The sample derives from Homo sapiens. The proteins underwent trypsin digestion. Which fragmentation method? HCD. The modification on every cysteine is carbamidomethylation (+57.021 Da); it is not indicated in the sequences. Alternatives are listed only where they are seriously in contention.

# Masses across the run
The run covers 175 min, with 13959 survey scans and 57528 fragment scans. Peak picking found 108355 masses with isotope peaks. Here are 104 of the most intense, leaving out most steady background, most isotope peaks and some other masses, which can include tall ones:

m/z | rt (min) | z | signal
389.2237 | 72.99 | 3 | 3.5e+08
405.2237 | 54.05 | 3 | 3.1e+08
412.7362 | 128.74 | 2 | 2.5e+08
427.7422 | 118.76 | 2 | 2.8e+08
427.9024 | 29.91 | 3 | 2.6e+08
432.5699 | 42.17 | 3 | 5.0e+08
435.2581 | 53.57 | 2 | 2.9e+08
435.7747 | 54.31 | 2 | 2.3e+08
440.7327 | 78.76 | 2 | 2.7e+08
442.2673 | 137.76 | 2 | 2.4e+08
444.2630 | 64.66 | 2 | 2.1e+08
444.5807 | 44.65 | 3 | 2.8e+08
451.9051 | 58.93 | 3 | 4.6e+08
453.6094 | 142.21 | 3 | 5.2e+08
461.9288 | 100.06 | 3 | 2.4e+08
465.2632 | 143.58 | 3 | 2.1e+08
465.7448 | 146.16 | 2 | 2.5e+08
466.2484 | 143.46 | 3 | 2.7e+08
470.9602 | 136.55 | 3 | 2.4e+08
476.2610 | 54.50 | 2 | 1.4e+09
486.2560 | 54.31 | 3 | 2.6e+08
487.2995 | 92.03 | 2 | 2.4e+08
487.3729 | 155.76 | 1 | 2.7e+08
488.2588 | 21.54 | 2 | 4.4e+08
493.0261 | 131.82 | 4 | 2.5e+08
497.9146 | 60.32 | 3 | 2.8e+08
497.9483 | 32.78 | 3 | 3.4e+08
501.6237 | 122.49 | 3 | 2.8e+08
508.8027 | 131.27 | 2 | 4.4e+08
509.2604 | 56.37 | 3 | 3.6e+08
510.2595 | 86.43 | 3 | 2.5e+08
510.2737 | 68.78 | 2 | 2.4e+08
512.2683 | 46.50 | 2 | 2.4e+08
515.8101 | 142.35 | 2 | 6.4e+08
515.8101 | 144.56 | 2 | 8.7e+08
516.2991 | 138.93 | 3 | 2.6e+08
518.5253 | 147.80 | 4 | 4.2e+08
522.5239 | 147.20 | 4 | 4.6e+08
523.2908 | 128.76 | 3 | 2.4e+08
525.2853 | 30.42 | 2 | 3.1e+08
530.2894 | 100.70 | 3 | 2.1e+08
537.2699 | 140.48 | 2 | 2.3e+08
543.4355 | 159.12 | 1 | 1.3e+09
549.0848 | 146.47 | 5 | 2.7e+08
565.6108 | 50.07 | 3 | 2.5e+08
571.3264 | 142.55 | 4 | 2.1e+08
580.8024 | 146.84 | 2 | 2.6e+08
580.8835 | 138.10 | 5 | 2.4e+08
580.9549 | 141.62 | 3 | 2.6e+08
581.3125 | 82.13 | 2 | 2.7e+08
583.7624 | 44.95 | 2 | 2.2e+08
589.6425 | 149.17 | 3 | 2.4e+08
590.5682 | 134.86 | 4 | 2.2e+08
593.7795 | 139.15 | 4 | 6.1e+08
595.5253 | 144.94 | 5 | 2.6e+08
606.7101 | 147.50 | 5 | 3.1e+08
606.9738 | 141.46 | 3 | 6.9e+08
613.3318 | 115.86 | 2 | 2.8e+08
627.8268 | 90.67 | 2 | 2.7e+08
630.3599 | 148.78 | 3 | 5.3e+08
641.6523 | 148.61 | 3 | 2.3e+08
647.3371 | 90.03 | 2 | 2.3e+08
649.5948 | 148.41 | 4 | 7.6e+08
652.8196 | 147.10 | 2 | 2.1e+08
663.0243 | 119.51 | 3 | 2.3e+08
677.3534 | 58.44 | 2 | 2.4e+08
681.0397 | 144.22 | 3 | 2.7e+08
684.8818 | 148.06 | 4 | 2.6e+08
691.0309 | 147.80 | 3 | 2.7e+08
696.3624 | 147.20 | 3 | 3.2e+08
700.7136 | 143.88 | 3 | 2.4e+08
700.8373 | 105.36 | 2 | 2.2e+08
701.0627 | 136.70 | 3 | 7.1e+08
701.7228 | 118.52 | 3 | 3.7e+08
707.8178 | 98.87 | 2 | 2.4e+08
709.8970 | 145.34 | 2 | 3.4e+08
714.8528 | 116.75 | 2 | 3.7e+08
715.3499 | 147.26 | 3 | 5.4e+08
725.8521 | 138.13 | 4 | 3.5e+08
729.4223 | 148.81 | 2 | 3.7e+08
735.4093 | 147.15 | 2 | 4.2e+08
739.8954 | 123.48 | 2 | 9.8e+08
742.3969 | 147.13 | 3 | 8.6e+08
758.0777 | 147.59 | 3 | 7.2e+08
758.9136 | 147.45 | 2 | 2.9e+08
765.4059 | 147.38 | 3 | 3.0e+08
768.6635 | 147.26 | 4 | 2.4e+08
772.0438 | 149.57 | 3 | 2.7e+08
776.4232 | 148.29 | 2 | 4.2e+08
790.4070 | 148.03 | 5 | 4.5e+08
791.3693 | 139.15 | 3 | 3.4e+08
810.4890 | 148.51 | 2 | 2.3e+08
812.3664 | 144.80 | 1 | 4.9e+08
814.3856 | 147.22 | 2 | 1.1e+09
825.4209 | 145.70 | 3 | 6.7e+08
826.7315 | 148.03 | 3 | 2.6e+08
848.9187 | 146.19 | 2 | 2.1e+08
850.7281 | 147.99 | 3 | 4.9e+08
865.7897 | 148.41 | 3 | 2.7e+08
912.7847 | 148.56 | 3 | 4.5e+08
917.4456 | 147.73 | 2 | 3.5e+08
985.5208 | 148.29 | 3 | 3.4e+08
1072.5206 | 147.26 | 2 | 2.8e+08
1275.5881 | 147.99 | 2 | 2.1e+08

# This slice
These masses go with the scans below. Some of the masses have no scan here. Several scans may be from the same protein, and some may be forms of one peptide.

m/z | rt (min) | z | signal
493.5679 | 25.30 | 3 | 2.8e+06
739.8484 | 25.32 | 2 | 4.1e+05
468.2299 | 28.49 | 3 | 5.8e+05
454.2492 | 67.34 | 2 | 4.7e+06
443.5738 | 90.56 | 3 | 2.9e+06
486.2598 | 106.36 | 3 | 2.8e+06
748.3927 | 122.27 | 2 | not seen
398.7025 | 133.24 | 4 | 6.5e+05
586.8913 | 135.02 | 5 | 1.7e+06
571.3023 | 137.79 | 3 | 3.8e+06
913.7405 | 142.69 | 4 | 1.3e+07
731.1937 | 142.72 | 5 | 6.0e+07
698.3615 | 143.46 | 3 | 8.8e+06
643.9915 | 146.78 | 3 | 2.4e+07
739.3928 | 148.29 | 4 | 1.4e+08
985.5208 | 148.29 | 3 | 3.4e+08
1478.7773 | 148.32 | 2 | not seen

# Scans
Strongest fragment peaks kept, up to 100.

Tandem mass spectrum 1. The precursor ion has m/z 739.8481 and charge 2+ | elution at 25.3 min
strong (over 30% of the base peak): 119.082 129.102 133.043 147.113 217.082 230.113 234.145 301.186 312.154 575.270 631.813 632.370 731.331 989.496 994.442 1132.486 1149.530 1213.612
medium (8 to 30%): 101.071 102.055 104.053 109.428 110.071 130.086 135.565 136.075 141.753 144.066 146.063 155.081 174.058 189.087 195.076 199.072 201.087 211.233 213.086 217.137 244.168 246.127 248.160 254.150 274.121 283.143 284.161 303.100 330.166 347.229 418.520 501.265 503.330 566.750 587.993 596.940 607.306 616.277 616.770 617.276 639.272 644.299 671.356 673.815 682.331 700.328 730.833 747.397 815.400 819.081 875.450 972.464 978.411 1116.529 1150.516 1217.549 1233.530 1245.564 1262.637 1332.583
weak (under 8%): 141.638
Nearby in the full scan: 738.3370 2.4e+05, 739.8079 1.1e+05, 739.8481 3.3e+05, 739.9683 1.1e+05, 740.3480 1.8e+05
Putative peptide: DTICNQDERISK
Probability: 0.99
Also possible: none in contention
From: Coronin-1C (CORO1C, Q9ULV4)
Annotation: y9 at 1149.530; y1-H2O at 129.102; y9(2+) at 575.270; y8 at 989.496; b2 at 217.082; b3-H2O at 312.154; y10(2+) at 631.813; y1 at 147.113; prec-NH3(2+) at 731.331; y2 at 234.145; y5 at 632.370; immonium C(cam) at 133.043; y11(2+) at 682.331; y8-NH3 at 972.464; y6 at 747.397; y9-NH3(2+) at 566.750; a2 at 189.087; internal IC-CO at 246.127; y1-NH3 at 130.086; immonium E at 102.055; y4 at 503.330; y7 at 875.450; b10 at 1245.564; b3 at 330.166; internal IC at 274.121; y11-NH3(2+) at 673.815; b11 at 1332.583; y3 at 347.229; b2-H2O at 199.072; immonium Q at 101.071

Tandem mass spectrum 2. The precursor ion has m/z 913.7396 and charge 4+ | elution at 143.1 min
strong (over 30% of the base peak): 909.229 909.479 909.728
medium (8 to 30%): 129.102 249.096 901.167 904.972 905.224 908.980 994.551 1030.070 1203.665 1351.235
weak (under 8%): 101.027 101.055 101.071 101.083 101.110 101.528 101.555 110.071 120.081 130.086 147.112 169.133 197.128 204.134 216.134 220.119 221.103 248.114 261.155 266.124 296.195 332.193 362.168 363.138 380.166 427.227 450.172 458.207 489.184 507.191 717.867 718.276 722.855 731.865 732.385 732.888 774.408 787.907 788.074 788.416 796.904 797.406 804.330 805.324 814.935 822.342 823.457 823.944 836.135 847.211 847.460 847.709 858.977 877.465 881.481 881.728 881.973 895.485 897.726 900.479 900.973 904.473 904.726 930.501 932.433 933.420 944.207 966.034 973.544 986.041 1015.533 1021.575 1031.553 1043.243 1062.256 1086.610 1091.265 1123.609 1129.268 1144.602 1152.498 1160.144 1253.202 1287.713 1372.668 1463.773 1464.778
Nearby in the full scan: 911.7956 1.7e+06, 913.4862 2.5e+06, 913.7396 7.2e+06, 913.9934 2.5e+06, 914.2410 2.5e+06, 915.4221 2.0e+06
Putative peptide: QHNSGPNSKPVVSFIAGLTAPPGRRMGHAGAIIAGGK at M+1
Probability: 0.98
Also possible: none in contention
From: Succinate--CoA ligase [ADP/GDP-forming] subunit alpha, mitochondrial (SUCLG1, P53597)
Annotation: prec-NH3(4+)+i at 909.479; prec-NH3(4+)+2i at 909.728; prec-NH3(4+) at 909.229; prec-H2O(4+) at 908.980; y22(2+) at 1030.070; y21(2+) at 994.551; y25(2+) at 1203.665; b2-NH3 at 249.096; y1-H2O at 129.102; y28(3+) at 901.167; y23(2+) at 1086.610; y35(3+) at 1129.268; b2 at 266.124; b2-H2O at 248.114; y26(2+) at 1253.202; y34(3+) at 1091.265; y24(2+) at 1160.144; y35(4+)+i at 847.460; y17(2+) at 823.457; y36(4+)+2i at 881.973; internal PV at 197.128; b9-NH3 at 933.420; y33(3+) at 1062.256; y36(4+)+i at 881.728; b3-NH3 at 363.138; internal PV-CO at 169.133; y3 at 261.155; y1 at 147.112; y36(4+) at 881.481; b14-NH3(2+) at 731.865; y20(2+) at 966.034; b4-NH3 at 450.172; b9-H2O at 932.433; y35(4+)+2i at 847.709; y4 at 332.193; b3 at 380.166; y19-NH3(2+) at 900.973; b5-NH3 at 507.191; b8-NH3 at 805.324; immonium H at 110.071; y2 at 204.134; internal SK at 216.134; y32(3+) at 1043.243; y18(2+) at 858.977; internal PVV at 296.195; b8 at 822.342; immonium F at 120.081; b15(2+)+i at 797.406; b15-H2O(2+) at 787.907; y35(4+) at 847.211; b15(2+) at 796.904; b8-H2O at 804.330; y17-NH3(2+) at 814.935; internal PNSK at 427.227; y21-NH3(2+) at 986.041; a1 at 101.071; y1-NH3 at 130.086

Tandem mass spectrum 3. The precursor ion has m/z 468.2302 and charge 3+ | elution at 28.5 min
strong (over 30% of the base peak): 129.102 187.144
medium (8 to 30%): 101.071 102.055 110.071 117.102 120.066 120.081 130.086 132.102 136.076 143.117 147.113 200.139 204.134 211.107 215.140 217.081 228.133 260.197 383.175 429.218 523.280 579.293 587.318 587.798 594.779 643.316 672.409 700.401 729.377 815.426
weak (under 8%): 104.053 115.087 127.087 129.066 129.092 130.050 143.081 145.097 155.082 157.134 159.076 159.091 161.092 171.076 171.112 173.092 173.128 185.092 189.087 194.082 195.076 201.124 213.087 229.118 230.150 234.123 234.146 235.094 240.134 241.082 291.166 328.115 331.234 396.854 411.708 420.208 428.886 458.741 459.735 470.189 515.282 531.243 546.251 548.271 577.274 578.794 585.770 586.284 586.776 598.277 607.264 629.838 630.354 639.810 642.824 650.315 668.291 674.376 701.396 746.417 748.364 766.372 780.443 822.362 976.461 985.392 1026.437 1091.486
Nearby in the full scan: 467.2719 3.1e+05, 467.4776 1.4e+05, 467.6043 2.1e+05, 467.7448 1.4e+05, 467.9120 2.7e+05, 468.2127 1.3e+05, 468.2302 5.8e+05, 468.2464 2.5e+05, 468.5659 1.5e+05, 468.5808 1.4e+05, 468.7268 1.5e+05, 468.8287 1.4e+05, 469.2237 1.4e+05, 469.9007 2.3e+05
Putative peptide: TIPDDDNERLSK
Probability: 0.85
Also possible: none in contention
From: General transcription factor II-I (GTF2I, P78347)
Annotation: y1-H2O at 129.102; a2 at 187.144; y10(2+) at 594.779; y1 at 147.113; y1-NH3 at 130.086; immonium E at 102.055; b2 at 215.140; y9 at 1091.486; y8 at 976.461; y10(3+) at 396.854; y9(2+) at 546.251; y2 at 234.146; y10-H2O(2+) at 585.770; y6 at 746.417

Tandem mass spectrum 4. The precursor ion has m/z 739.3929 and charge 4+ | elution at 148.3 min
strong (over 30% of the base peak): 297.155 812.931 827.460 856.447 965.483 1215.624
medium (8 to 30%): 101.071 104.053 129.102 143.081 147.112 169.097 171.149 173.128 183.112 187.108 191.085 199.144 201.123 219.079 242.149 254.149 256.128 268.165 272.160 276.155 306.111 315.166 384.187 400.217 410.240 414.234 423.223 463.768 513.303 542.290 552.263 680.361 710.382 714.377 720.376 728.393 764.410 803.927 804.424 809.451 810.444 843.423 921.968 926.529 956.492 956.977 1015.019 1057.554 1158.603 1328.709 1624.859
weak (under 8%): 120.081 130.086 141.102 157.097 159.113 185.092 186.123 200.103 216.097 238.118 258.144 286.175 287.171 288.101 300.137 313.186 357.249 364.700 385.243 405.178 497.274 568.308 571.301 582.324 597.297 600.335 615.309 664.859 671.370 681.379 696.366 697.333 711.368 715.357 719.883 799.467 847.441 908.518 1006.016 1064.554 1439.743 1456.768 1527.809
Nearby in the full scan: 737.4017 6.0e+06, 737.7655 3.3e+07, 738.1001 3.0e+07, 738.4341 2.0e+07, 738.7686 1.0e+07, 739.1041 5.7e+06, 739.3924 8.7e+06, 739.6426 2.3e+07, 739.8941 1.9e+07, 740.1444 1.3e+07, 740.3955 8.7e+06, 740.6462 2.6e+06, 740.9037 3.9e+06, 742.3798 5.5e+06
Putative peptide: ISALQSAGVVVSMSPAQLGTTIYKEFEK
Probability: 0.99
Also possible: none in contention
From: Succinate--CoA ligase [ADP/GDP-forming] subunit alpha, mitochondrial (SUCLG1, P53597)
Annotation: y14(2+) at 812.931; y15(2+) at 856.447; y10 at 1215.624; y17(2+) at 965.483; internal PAQ at 297.155; b9 at 827.460; b8 at 728.393; y18(2+) at 1015.019; y11 at 1328.709; b10 at 926.529; y16(2+) at 921.968; immonium M at 104.053; y6 at 843.423; b3-H2O at 254.149; internal SM at 219.079; b5 at 513.303; y14(3+) at 542.290; internal VV-CO at 171.149; b3 at 272.160; internal SM-CO at 191.085; y3 at 423.223; b9-H2O at 809.451; y13(2+) at 764.410; y1-H2O at 129.102; internal PAQL at 410.240; internal SPAQ at 384.187; y5 at 680.361; internal PA at 169.097; y12-NH3(2+) at 720.376; internal SALQ at 400.217; y14-NH3(2+) at 804.424; y4 at 552.263; internal VVS-H2O at 268.165; y1 at 147.112; internal VV at 199.144; b2 at 201.123; y8 at 1057.554; y14 at 1624.859; b8-H2O at 710.382; internal LQ at 242.149; internal SMS at 306.111; a2 at 173.128; y9 at 1158.603; y14-H2O(2+) at 803.927; b2-H2O at 183.112; internal VS at 187.108; immonium Q at 101.071; y2 at 276.155; internal SAGV at 315.166; internal SPA at 256.128; y17-NH3(2+) at 956.977; y2-H2O at 258.144; b6-H2O at 582.324; b6 at 600.335; y19(2+) at 1064.554; b8-NH3 at 711.368; b10-H2O at 908.518; internal SP at 185.092; y15-H2O(2+) at 847.441; a4 at 357.249; b4 at 385.243; y12 at 1456.768; internal VVS at 286.175; internal GV at 157.097; internal PA-CO at 141.102; y15(3+) at 571.301; internal QS at 216.097; internal PAQLGT at 568.308; internal SPA-H2O at 238.118; y12-H2O(2+) at 719.883; a9 at 799.467; b7 at 671.370; y1-NH3 at 130.086; internal VS-CO at 159.113; y11(2+) at 664.859; y13 at 1527.809; internal VSMS at 405.178; y18-H2O(2+) at 1006.016; internal AQ at 200.103; internal SMS-H2O at 288.101; immonium F at 120.081; internal ALQ at 313.186; y12-NH3 at 1439.743

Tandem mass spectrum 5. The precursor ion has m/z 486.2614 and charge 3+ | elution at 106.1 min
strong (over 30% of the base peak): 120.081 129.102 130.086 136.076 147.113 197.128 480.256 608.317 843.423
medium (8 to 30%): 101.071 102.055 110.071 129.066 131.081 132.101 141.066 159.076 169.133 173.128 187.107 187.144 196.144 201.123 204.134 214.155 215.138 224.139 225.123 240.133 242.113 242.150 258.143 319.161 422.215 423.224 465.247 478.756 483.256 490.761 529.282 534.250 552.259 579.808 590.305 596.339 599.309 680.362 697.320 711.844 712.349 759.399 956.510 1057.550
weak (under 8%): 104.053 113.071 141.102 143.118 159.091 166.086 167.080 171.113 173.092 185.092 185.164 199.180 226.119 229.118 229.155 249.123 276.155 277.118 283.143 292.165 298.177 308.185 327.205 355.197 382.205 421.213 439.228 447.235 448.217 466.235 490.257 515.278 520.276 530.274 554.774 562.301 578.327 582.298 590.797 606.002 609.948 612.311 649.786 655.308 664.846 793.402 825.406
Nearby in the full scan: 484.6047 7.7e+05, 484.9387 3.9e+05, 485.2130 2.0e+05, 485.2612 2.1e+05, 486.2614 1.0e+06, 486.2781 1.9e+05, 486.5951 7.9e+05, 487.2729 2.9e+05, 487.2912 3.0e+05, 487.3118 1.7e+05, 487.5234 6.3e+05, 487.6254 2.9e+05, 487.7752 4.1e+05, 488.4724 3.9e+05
Compared with scan 4, the neutral mass is about 1497.78 Da lighter. Shared peaks include that scan's y1, y2, y3, y4, y5, y6 and y8.
Putative peptide: QLGTTIYKEFEK
Probability: 0.99
Also possible: none in contention
From: Succinate--CoA ligase [ADP/GDP-forming] subunit alpha, mitochondrial (SUCLG1, P53597)
Annotation: internal TI-H2O at 197.128; y1-H2O at 129.102; immonium Y at 136.076; y6 at 843.423; y1 at 147.113; immonium F at 120.081; y1-NH3 at 130.086; y10(2+) at 608.317; prec-H2O(3+) at 480.256; y5 at 680.362; internal TI-CO at 187.144; y8(2+) at 529.282; y4 at 552.259; y10-H2O(2+) at 599.309; a2 at 214.155; y3 at 423.224; a1 at 101.071; immonium E at 102.055; b2-NH3 at 225.123; b5-H2O at 483.256; y6(2+) at 422.215; internal GT-H2O at 141.066; b2-H2O at 224.139; internal GT-CO at 131.081; internal TI at 215.138; y7 at 956.510; y7(2+) at 478.756; y4-H2O at 534.250; b6-H2O at 596.339; y9(2+) at 579.808; y2-H2O at 258.143; internal GT at 159.076; b7-H2O at 759.399; y8 at 1057.550; b2 at 242.150; y2 at 276.155; internal YK at 292.165; internal LG at 171.113; internal EF at 277.118; y8-H2O(2+) at 520.276; y6-H2O at 825.406; internal LG-CO at 143.118; internal EF-CO at 249.123; b4-H2O at 382.205

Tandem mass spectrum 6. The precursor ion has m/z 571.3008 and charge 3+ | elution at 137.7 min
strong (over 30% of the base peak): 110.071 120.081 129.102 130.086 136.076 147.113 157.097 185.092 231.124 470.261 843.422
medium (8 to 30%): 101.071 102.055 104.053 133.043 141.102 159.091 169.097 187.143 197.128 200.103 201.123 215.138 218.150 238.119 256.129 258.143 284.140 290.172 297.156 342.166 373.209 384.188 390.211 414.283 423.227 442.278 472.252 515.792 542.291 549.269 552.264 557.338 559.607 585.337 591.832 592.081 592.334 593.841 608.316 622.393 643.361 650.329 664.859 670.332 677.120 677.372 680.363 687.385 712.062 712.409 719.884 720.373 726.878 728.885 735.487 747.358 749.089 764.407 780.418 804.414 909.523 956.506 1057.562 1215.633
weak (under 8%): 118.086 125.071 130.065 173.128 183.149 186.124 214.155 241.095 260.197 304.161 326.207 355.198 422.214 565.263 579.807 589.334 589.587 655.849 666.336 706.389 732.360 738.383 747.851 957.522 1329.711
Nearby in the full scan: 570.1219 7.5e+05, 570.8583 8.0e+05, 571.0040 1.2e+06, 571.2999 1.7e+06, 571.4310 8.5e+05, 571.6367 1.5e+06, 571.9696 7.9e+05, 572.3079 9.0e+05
Against scan 5, the neutral mass is about 255.12 Da heavier. The peaks in common include scan 5's y4, y5, y6, y6(2+), y7, y8, y9(2+) and y10(2+).
Putative peptide: SPAQLGTTIYKEFEK
Probability: 0.99
Also possible: none in contention
From: Succinate--CoA ligase [ADP/GDP-forming] subunit alpha, mitochondrial (SUCLG1, P53597)
Annotation: y1-H2O at 129.102; y1 at 147.113; a2 at 157.097; y1-NH3 at 130.086; immonium Y at 136.076; immonium F at 120.081; b2 at 185.092; y6 at 843.422; y12-NH3(2+) at 720.373; y13(2+) at 764.407; y11(2+) at 664.859; immonium E at 102.055; y10(2+) at 608.316; y14(3+) at 542.291; y5 at 680.363; y10 at 1215.633; internal PAQ at 297.156; y4 at 552.264; b3-H2O at 238.119; internal LGTT at 373.209; y7 at 956.506; y3 at 423.227; y12(2+) at 728.885; immonium Q at 101.071; b4 at 384.188; y8 at 1057.562; y12-H2O(2+) at 719.884; y14-NH3(2+) at 804.414; b3 at 256.129; y2-H2O at 258.143; y6(2+) at 422.214; y9(2+) at 579.807; b8-H2O at 738.383; y11-H2O(2+) at 655.849

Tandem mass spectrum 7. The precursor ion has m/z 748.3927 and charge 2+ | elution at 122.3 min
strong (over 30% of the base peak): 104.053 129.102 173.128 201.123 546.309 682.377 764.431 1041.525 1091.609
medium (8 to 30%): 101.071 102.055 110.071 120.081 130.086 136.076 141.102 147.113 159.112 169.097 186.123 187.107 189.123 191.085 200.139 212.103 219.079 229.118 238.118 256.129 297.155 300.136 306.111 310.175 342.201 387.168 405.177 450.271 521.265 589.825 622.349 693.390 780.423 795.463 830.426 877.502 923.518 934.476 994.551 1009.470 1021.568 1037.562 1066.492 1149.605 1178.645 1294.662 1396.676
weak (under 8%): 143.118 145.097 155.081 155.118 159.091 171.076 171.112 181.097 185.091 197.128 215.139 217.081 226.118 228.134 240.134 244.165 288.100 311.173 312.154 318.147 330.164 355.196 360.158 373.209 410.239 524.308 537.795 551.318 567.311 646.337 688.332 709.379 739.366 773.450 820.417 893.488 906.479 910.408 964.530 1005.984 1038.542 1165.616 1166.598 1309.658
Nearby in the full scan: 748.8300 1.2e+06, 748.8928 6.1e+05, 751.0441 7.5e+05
Putative peptide: VSMSPAQLGTTIYK
Probability: 0.99
Also possible: none in contention
From: Succinate--CoA ligase [ADP/GDP-forming] subunit alpha, mitochondrial (SUCLG1, P53597)
Annotation: y10 at 1091.609; y10(2+) at 546.309; immonium M at 104.053; y1-H2O at 129.102; y6 at 682.377; b3-H2O at 300.136; b2 at 187.107; y7 at 795.463; y11 at 1178.645; immonium Y at 136.076; y2 at 310.175; y1 at 147.113; y11(2+) at 589.825; y8 at 923.518; b2-H2O at 169.097; y9 at 994.551; internal PAQ at 297.155; internal SPA-H2O at 238.118; b4 at 405.177; y1-NH3 at 130.086; a2 at 159.112; internal SPA at 256.129; b4-H2O at 387.168; immonium Q at 101.071; internal SMS at 306.111; internal SMS-H2O at 288.100; y10-NH3(2+) at 537.795; y8-NH3 at 906.479; b3 at 318.147; y4 at 524.308; y12-H2O(2+) at 646.337; internal LGTT at 373.209; internal PAQL at 410.239

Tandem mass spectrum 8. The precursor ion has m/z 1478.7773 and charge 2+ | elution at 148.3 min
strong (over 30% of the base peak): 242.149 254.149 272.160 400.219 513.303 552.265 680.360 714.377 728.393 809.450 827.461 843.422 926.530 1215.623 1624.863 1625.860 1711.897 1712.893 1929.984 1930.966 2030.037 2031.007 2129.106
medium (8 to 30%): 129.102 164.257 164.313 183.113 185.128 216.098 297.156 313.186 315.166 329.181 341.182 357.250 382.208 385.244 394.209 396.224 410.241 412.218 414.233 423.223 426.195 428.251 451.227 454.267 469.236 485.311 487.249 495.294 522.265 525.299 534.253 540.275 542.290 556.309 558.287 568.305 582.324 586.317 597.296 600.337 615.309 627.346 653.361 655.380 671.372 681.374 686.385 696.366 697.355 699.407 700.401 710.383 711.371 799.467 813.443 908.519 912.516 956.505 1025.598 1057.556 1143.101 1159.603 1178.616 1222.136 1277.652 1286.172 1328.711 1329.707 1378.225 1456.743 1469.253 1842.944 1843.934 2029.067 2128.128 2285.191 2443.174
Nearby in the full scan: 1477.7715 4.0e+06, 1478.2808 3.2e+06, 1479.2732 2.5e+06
Putative peptide: ISALQSAGVVVSMSPAQ[Deamidated]LGTTIYKEFEK at M+1
Probability: 0.85
Also possible: none in contention
From: Succinate--CoA ligase [ADP/GDP-forming] subunit alpha, mitochondrial (SUCLG1, P53597)
Annotation: y14 at 1625.860; y17 at 1930.966; y15 at 1712.893; b9 at 827.461; b3 at 272.160; y18 at 2030.037; b3-H2O at 254.149; y19 at 2129.106; y6 at 843.422; y10 at 1215.623; internal SALQ at 400.219; b10 at 926.530; b5 at 513.303; y5 at 680.360; b8 at 728.393; y4 at 552.265; b9-H2O at 809.450; internal LQ at 242.149; a4 at 357.250; y16 at 1843.934; b4 at 385.244; prec-H2O(2+) at 1469.253; y3 at 423.223; y11+i at 1329.707; b7 at 671.372; y23(2+) at 1222.136; y21 at 2285.191; b6-H2O at 582.324; y11 at 1328.711; b11 at 1025.598; b10-H2O at 908.519; internal SAGV at 315.166; b6 at 600.337; y7 at 956.505; b7-H2O at 653.361; b2-H2O at 183.113; a9 at 799.467; y8 at 1057.556; internal ALQ at 313.186; b8-H2O at 710.383; y21(2+) at 1143.101; b5-H2O at 495.294; y24-NH3(2+) at 1277.652; y26(2+) at 1378.225; a5 at 485.311; y4-H2O at 534.253; b8-NH3 at 711.371; internal QS at 216.098; y24(2+) at 1286.172; y1-H2O at 129.102; a8 at 700.401; internal LQS at 329.181; y22(2+) at 1178.616; internal AL at 185.128

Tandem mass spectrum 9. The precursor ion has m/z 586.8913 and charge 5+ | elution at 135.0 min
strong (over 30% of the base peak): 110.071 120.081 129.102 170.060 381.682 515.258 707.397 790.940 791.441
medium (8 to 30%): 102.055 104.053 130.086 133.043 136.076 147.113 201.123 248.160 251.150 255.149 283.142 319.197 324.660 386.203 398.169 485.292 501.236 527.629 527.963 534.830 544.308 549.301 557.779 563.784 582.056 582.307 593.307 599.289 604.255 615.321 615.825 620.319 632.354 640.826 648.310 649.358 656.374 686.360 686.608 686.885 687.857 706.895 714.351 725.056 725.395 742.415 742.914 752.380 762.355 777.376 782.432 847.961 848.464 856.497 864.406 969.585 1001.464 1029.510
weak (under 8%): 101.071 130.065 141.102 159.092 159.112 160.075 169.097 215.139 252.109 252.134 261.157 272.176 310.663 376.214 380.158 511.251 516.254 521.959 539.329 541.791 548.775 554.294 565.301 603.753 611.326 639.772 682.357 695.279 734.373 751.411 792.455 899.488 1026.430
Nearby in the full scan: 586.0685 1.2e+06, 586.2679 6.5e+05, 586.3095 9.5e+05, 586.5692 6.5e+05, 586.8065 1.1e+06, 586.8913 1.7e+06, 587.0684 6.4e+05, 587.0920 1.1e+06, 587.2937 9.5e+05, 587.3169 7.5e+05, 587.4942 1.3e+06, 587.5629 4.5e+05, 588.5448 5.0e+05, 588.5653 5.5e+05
Putative peptide: AIRTTAHYDPATEEFIIHSPDFEAAK
Probability: 0.90
Also possible: none in contention
From: Peroxisomal acyl-coenzyme A oxidase 3 (ACOX3, O15254)
Annotation: b9(2+) at 515.258; immonium F at 120.081; immonium H at 110.071; y1-H2O at 129.102; y1 at 147.113; immonium E at 102.055; b12-H2O(2+) at 640.826; b10(2+) at 563.784; y8 at 864.406; y1-NH3 at 130.086; y12(2+) at 687.857; y7 at 777.376; b7(3+) at 251.150; b9 at 1029.510; y9(2+) at 501.236; y13(2+) at 752.380; y10(2+) at 557.779; y9 at 1001.464; immonium Y at 136.076; y2-NH3 at 201.123; b13(2+) at 714.351; y5 at 565.301; b7(2+) at 376.214; b7 at 751.411; y10-H2O(2+) at 548.775

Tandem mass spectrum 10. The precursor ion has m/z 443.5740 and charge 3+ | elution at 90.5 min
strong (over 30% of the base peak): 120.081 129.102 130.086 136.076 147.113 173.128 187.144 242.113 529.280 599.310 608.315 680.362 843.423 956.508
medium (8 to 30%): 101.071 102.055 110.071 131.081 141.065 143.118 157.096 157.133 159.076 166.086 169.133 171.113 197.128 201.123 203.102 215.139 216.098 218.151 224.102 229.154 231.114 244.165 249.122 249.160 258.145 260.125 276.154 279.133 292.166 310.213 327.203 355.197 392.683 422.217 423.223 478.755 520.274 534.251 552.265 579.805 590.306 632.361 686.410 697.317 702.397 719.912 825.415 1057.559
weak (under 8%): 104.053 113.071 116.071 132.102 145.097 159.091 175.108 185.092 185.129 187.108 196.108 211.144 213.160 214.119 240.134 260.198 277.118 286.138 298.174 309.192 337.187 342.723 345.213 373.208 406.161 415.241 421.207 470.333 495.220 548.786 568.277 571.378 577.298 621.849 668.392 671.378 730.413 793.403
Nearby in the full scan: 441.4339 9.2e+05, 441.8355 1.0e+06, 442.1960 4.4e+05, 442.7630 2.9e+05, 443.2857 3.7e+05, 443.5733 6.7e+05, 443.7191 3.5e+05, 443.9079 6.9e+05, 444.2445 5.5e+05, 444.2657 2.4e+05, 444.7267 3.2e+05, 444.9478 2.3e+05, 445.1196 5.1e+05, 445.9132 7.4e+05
Compared with scan 5, the neutral mass is about 128.06 Da lighter. Recurring here: scan 5's y6, y6(2+), y7, y7(2+), y8, y8(2+), y9(2+) and y10(2+).
Putative peptide: LGTTIYKEFEK
Probability: 0.99
Also possible: none in contention
From: Succinate--CoA ligase [ADP/GDP-forming] subunit alpha, mitochondrial (SUCLG1, P53597)
Annotation: y6 at 843.423; y1-H2O at 129.102; y10(2+) at 608.315; y1 at 147.113; internal GTT-H2O at 242.113; immonium F at 120.081; internal TI-CO at 187.144; y1-NH3 at 130.086; y10-H2O(2+) at 599.310; immonium Y at 136.076; y7 at 956.508; y8(2+) at 529.280; y5 at 680.362; y4 at 552.265; internal TI at 215.139; y3 at 423.223; y8 at 1057.559; a2 at 143.118; internal TI-H2O at 197.128; b2 at 171.113; internal GT at 159.076; internal GT-CO at 131.081; immonium E at 102.055; b4-H2O at 355.197; y4-H2O at 534.251; internal EF-CO at 249.122; y2-H2O at 258.145; y7(2+) at 478.755; y8-H2O(2+) at 520.274; y9(2+) at 579.805; y2 at 276.154; y6-H2O at 825.415; internal TT at 203.102; y6(2+) at 422.217; internal GTT at 260.125; internal YK at 292.166; internal GT-H2O at 141.065; a3 at 244.165; internal TT-H2O at 185.092; internal EF at 277.118; internal TT-CO at 175.108; internal YKEF at 568.277; a4 at 345.213; internal YKE at 421.207; b4 at 373.208; internal EFE at 406.161

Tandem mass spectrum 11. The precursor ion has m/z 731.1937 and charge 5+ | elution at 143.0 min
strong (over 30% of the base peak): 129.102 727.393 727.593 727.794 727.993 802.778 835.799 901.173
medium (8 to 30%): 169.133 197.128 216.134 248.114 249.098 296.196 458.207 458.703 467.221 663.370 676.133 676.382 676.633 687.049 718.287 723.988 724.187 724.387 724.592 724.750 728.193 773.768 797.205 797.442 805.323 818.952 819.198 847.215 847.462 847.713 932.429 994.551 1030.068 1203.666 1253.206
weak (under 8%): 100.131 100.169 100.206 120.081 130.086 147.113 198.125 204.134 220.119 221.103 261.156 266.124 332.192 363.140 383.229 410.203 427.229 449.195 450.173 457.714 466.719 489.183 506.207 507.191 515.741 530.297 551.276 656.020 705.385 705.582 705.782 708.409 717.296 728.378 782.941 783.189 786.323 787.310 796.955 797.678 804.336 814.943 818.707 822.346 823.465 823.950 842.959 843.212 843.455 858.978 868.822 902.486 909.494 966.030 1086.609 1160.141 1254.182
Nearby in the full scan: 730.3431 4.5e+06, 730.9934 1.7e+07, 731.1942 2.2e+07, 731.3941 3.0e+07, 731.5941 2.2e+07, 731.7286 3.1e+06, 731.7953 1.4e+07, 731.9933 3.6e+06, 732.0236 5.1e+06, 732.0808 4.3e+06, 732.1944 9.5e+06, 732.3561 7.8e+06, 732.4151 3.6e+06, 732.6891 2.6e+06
Putative peptide: QHNSGPNSKPVVSFIAGLTAPPGRRMGHAGAIIAGGK at M+1
Probability: 0.99
Also possible: none in contention
From: Succinate--CoA ligase [ADP/GDP-forming] subunit alpha, mitochondrial (SUCLG1, P53597)
Annotation: prec-NH3(5+)+i at 727.794; prec-NH3(5+) at 727.593; y28(3+) at 901.173; prec-NH3(5+)+2i at 727.993; y1-H2O at 129.102; prec-H2O(5+) at 727.393; y25(3+) at 802.778; y26(3+) at 835.799; prec-NH3(5+)+3i at 728.193; internal PV-CO at 169.133; internal PV at 197.128; y22(3+) at 687.049; b2-NH3 at 249.098; y22(2+) at 1030.068; y23(3+) at 724.750; y24(3+) at 773.768; y21(2+) at 994.551; y21(3+) at 663.370; y25(2+) at 1203.666; b8-NH3 at 805.323; b2-H2O at 248.114; y26(2+) at 1253.206; internal SK at 216.134; b9-H2O at 932.429; internal PVV at 296.196; b9-H2O(2+)+i at 467.221; b7-NH3 at 718.287; y27(3+) at 868.822; b3-NH3 at 363.140; b5-NH3 at 507.191; y23(2+) at 1086.609; b2 at 266.124; y3 at 261.156; b9-H2O(2+) at 466.719; b8-H2O at 804.336; b4-NH3 at 450.173; y4 at 332.192; y36(5+)+i at 705.582; y17(2+) at 823.465; y19(2+) at 909.494; y2 at 204.134; b8 at 822.346; y36(5+)+2i at 705.782; y1 at 147.113; y17-NH3(2+) at 814.943; immonium F at 120.081; y24(2+) at 1160.141; y20(2+) at 966.030; y1-NH3 at 130.086; internal SK-H2O at 198.125; b5-H2O at 506.207; y36(5+) at 705.385; b10-NH3(2+) at 515.741; internal PVVSF at 530.297; internal PVVS at 383.229; y18(2+) at 858.978; internal PNSK at 427.229

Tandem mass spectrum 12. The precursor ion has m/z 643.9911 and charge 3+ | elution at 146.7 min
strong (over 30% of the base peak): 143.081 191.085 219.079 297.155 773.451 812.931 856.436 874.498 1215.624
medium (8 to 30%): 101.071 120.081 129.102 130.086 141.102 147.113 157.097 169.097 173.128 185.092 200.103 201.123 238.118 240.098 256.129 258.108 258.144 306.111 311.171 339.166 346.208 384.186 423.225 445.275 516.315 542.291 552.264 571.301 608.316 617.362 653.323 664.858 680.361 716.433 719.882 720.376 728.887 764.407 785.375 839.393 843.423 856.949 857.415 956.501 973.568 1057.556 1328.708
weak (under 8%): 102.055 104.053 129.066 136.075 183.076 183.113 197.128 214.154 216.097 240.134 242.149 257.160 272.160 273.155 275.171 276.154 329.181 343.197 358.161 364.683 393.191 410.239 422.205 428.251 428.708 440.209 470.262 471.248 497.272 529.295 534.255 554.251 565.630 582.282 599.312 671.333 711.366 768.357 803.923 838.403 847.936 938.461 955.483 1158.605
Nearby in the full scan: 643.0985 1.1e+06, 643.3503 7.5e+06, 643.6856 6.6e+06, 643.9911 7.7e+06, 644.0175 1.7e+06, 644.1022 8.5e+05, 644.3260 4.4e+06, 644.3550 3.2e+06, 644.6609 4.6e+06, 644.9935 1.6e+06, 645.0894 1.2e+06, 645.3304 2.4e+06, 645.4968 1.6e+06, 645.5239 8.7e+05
Relative to scan 6, this peptide measures about 218.07 Da heavier. The peaks in common include that scan's y7, y8, y10, y10(2+), y11(2+), y12(2+), y13(2+) and y14(3+).
Putative peptide: SMSPAQLGTTIYKEFEK
Probability: 0.99
Also possible: none in contention
From: Succinate--CoA ligase [ADP/GDP-forming] subunit alpha, mitochondrial (SUCLG1, P53597)
Annotation: a2 at 191.085; b2 at 219.079; y10 at 1215.624; internal PAQ at 297.155; y14(2+) at 812.931; y14(3+) at 542.291; y6 at 843.423; y12-NH3(2+) at 720.376; y1-H2O at 129.102; y13(2+) at 764.407; y1 at 147.113; y11 at 1328.708; b3 at 306.111; y11(2+) at 664.858; y2-H2O at 258.144; internal SPA-H2O at 238.118; internal AQ at 200.103; y12(2+) at 728.887; internal SP-CO at 157.097; y10(2+) at 608.316; internal SPAQ at 384.186; y7 at 956.501; internal SP at 185.092; y5 at 680.361; y8 at 1057.556; immonium F at 120.081; immonium Q at 101.071; y12-H2O(2+) at 719.882; internal PA at 169.097; internal PA-CO at 141.102; y1-NH3 at 130.086; y4 at 552.264; y15(3+) at 571.301; internal SPA at 256.129; y3 at 423.225; internal PAQL at 410.239; y9 at 1158.605; immonium Y at 136.075; y10-H2O(2+) at 599.312; y4-H2O at 534.255; y14-H2O(2+) at 803.923; y15-NH3(2+) at 847.936; internal QL at 242.149; immonium M at 104.053; immonium E at 102.055; y2 at 276.154; internal LGT at 272.160; internal QL-CO at 214.154

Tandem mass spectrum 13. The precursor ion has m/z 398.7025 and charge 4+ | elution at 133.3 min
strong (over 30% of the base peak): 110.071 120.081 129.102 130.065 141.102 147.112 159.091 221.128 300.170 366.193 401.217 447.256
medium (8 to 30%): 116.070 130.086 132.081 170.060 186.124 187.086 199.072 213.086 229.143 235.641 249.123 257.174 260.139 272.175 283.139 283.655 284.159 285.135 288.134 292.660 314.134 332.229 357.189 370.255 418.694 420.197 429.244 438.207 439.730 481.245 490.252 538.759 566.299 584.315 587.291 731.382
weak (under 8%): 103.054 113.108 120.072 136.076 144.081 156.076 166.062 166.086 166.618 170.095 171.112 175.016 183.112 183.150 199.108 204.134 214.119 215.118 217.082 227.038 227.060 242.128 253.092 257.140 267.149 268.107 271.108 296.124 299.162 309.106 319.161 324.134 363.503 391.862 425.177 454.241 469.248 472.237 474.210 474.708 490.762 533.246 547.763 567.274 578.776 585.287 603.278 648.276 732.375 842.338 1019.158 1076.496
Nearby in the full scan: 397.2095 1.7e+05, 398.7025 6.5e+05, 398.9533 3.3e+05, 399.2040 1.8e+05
Putative peptide: IWTPDTFFHN[Deamidated]GKK
Probability: 0.98
Also possible: none in contention
From: Gamma-aminobutyric acid receptor subunit alpha-1 (GABRA1, P14867) (or a close relative)
Annotation: immonium F at 120.081; y1-H2O at 129.102; b2 at 300.170; y4 at 447.256; internal TF-CO at 221.128; b3 at 401.217; immonium H at 110.071; immonium W at 159.091; y1 at 147.112; y6(2+) at 366.193; y1-NH3 at 130.086; y3 at 332.229; y5(2+) at 292.660; y5 at 584.315; y7(2+) at 439.730; y6 at 731.382; y10-H2O(2+) at 587.291; internal PD at 213.086; internal FH at 285.135; internal TPD at 314.134; y8-H2O(2+) at 481.245; a2 at 272.175; y4-H2O at 429.244; y8(2+) at 490.252; internal HN[Deamidated]GK at 438.207; internal TF at 249.123; internal WT at 288.134; y9-H2O(2+) at 538.759; internal GK at 186.124; internal WT-CO at 260.139; internal DT-H2O at 199.072; internal TP at 199.108; internal FH-CO at 257.140; internal TPD-H2O at 296.124; y9(2+) at 547.763; internal TP-CO at 171.112; y3(2+) at 166.618; internal TFFH at 533.246; internal HN[Deamidated] at 253.092; internal DT at 217.082

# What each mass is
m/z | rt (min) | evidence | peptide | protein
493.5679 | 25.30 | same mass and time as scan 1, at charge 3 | DTICNQDERISK | CORO1C
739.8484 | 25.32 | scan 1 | DTICNQDERISK | CORO1C
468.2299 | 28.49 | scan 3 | TIPDDDNERLSK | GTF2I
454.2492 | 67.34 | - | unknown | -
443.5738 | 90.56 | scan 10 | LGTTIYKEFEK | SUCLG1
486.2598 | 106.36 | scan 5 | QLGTTIYKEFEK | SUCLG1
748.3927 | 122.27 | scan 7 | VSMSPAQLGTTIYK | SUCLG1
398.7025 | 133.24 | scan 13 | IWTPDTFFHN[Deamidated]GKK | GABRA1 (or a close relative)
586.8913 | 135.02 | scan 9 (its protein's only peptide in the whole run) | AIRTTAHYDPATEEFIIHSPDFEAAK | ACOX3 (rests on one peptide)
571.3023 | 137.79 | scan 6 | SPAQLGTTIYKEFEK | SUCLG1
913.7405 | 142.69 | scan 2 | QHNSGPNSKPVVSFIAGLTAPPGRRMGHAGAIIAGGK at M+1 | SUCLG1
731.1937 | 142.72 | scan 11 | QHNSGPNSKPVVSFIAGLTAPPGRRMGHAGAIIAGGK at M+1 | SUCLG1
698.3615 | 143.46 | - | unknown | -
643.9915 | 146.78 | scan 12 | SMSPAQLGTTIYKEFEK | SUCLG1
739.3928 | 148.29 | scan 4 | ISALQSAGVVVSMSPAQLGTTIYKEFEK | SUCLG1
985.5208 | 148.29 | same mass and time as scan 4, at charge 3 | ISALQSAGVVVSMSPAQLGTTIYKEFEK | SUCLG1
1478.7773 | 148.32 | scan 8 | ISALQSAGVVVSMSPAQ[Deamidated]LGTTIYKEFEK at M+1 | SUCLG1

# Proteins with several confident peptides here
- Scans 2, 4, 5, 6, 7, 8, 10, 11 and 12: 7 peptides of Succinate--CoA ligase [ADP/GDP-forming] subunit alpha, mitochondrial (SUCLG1, P53597). These scans cover residues 272-308 and 315-342 of its 346 residues.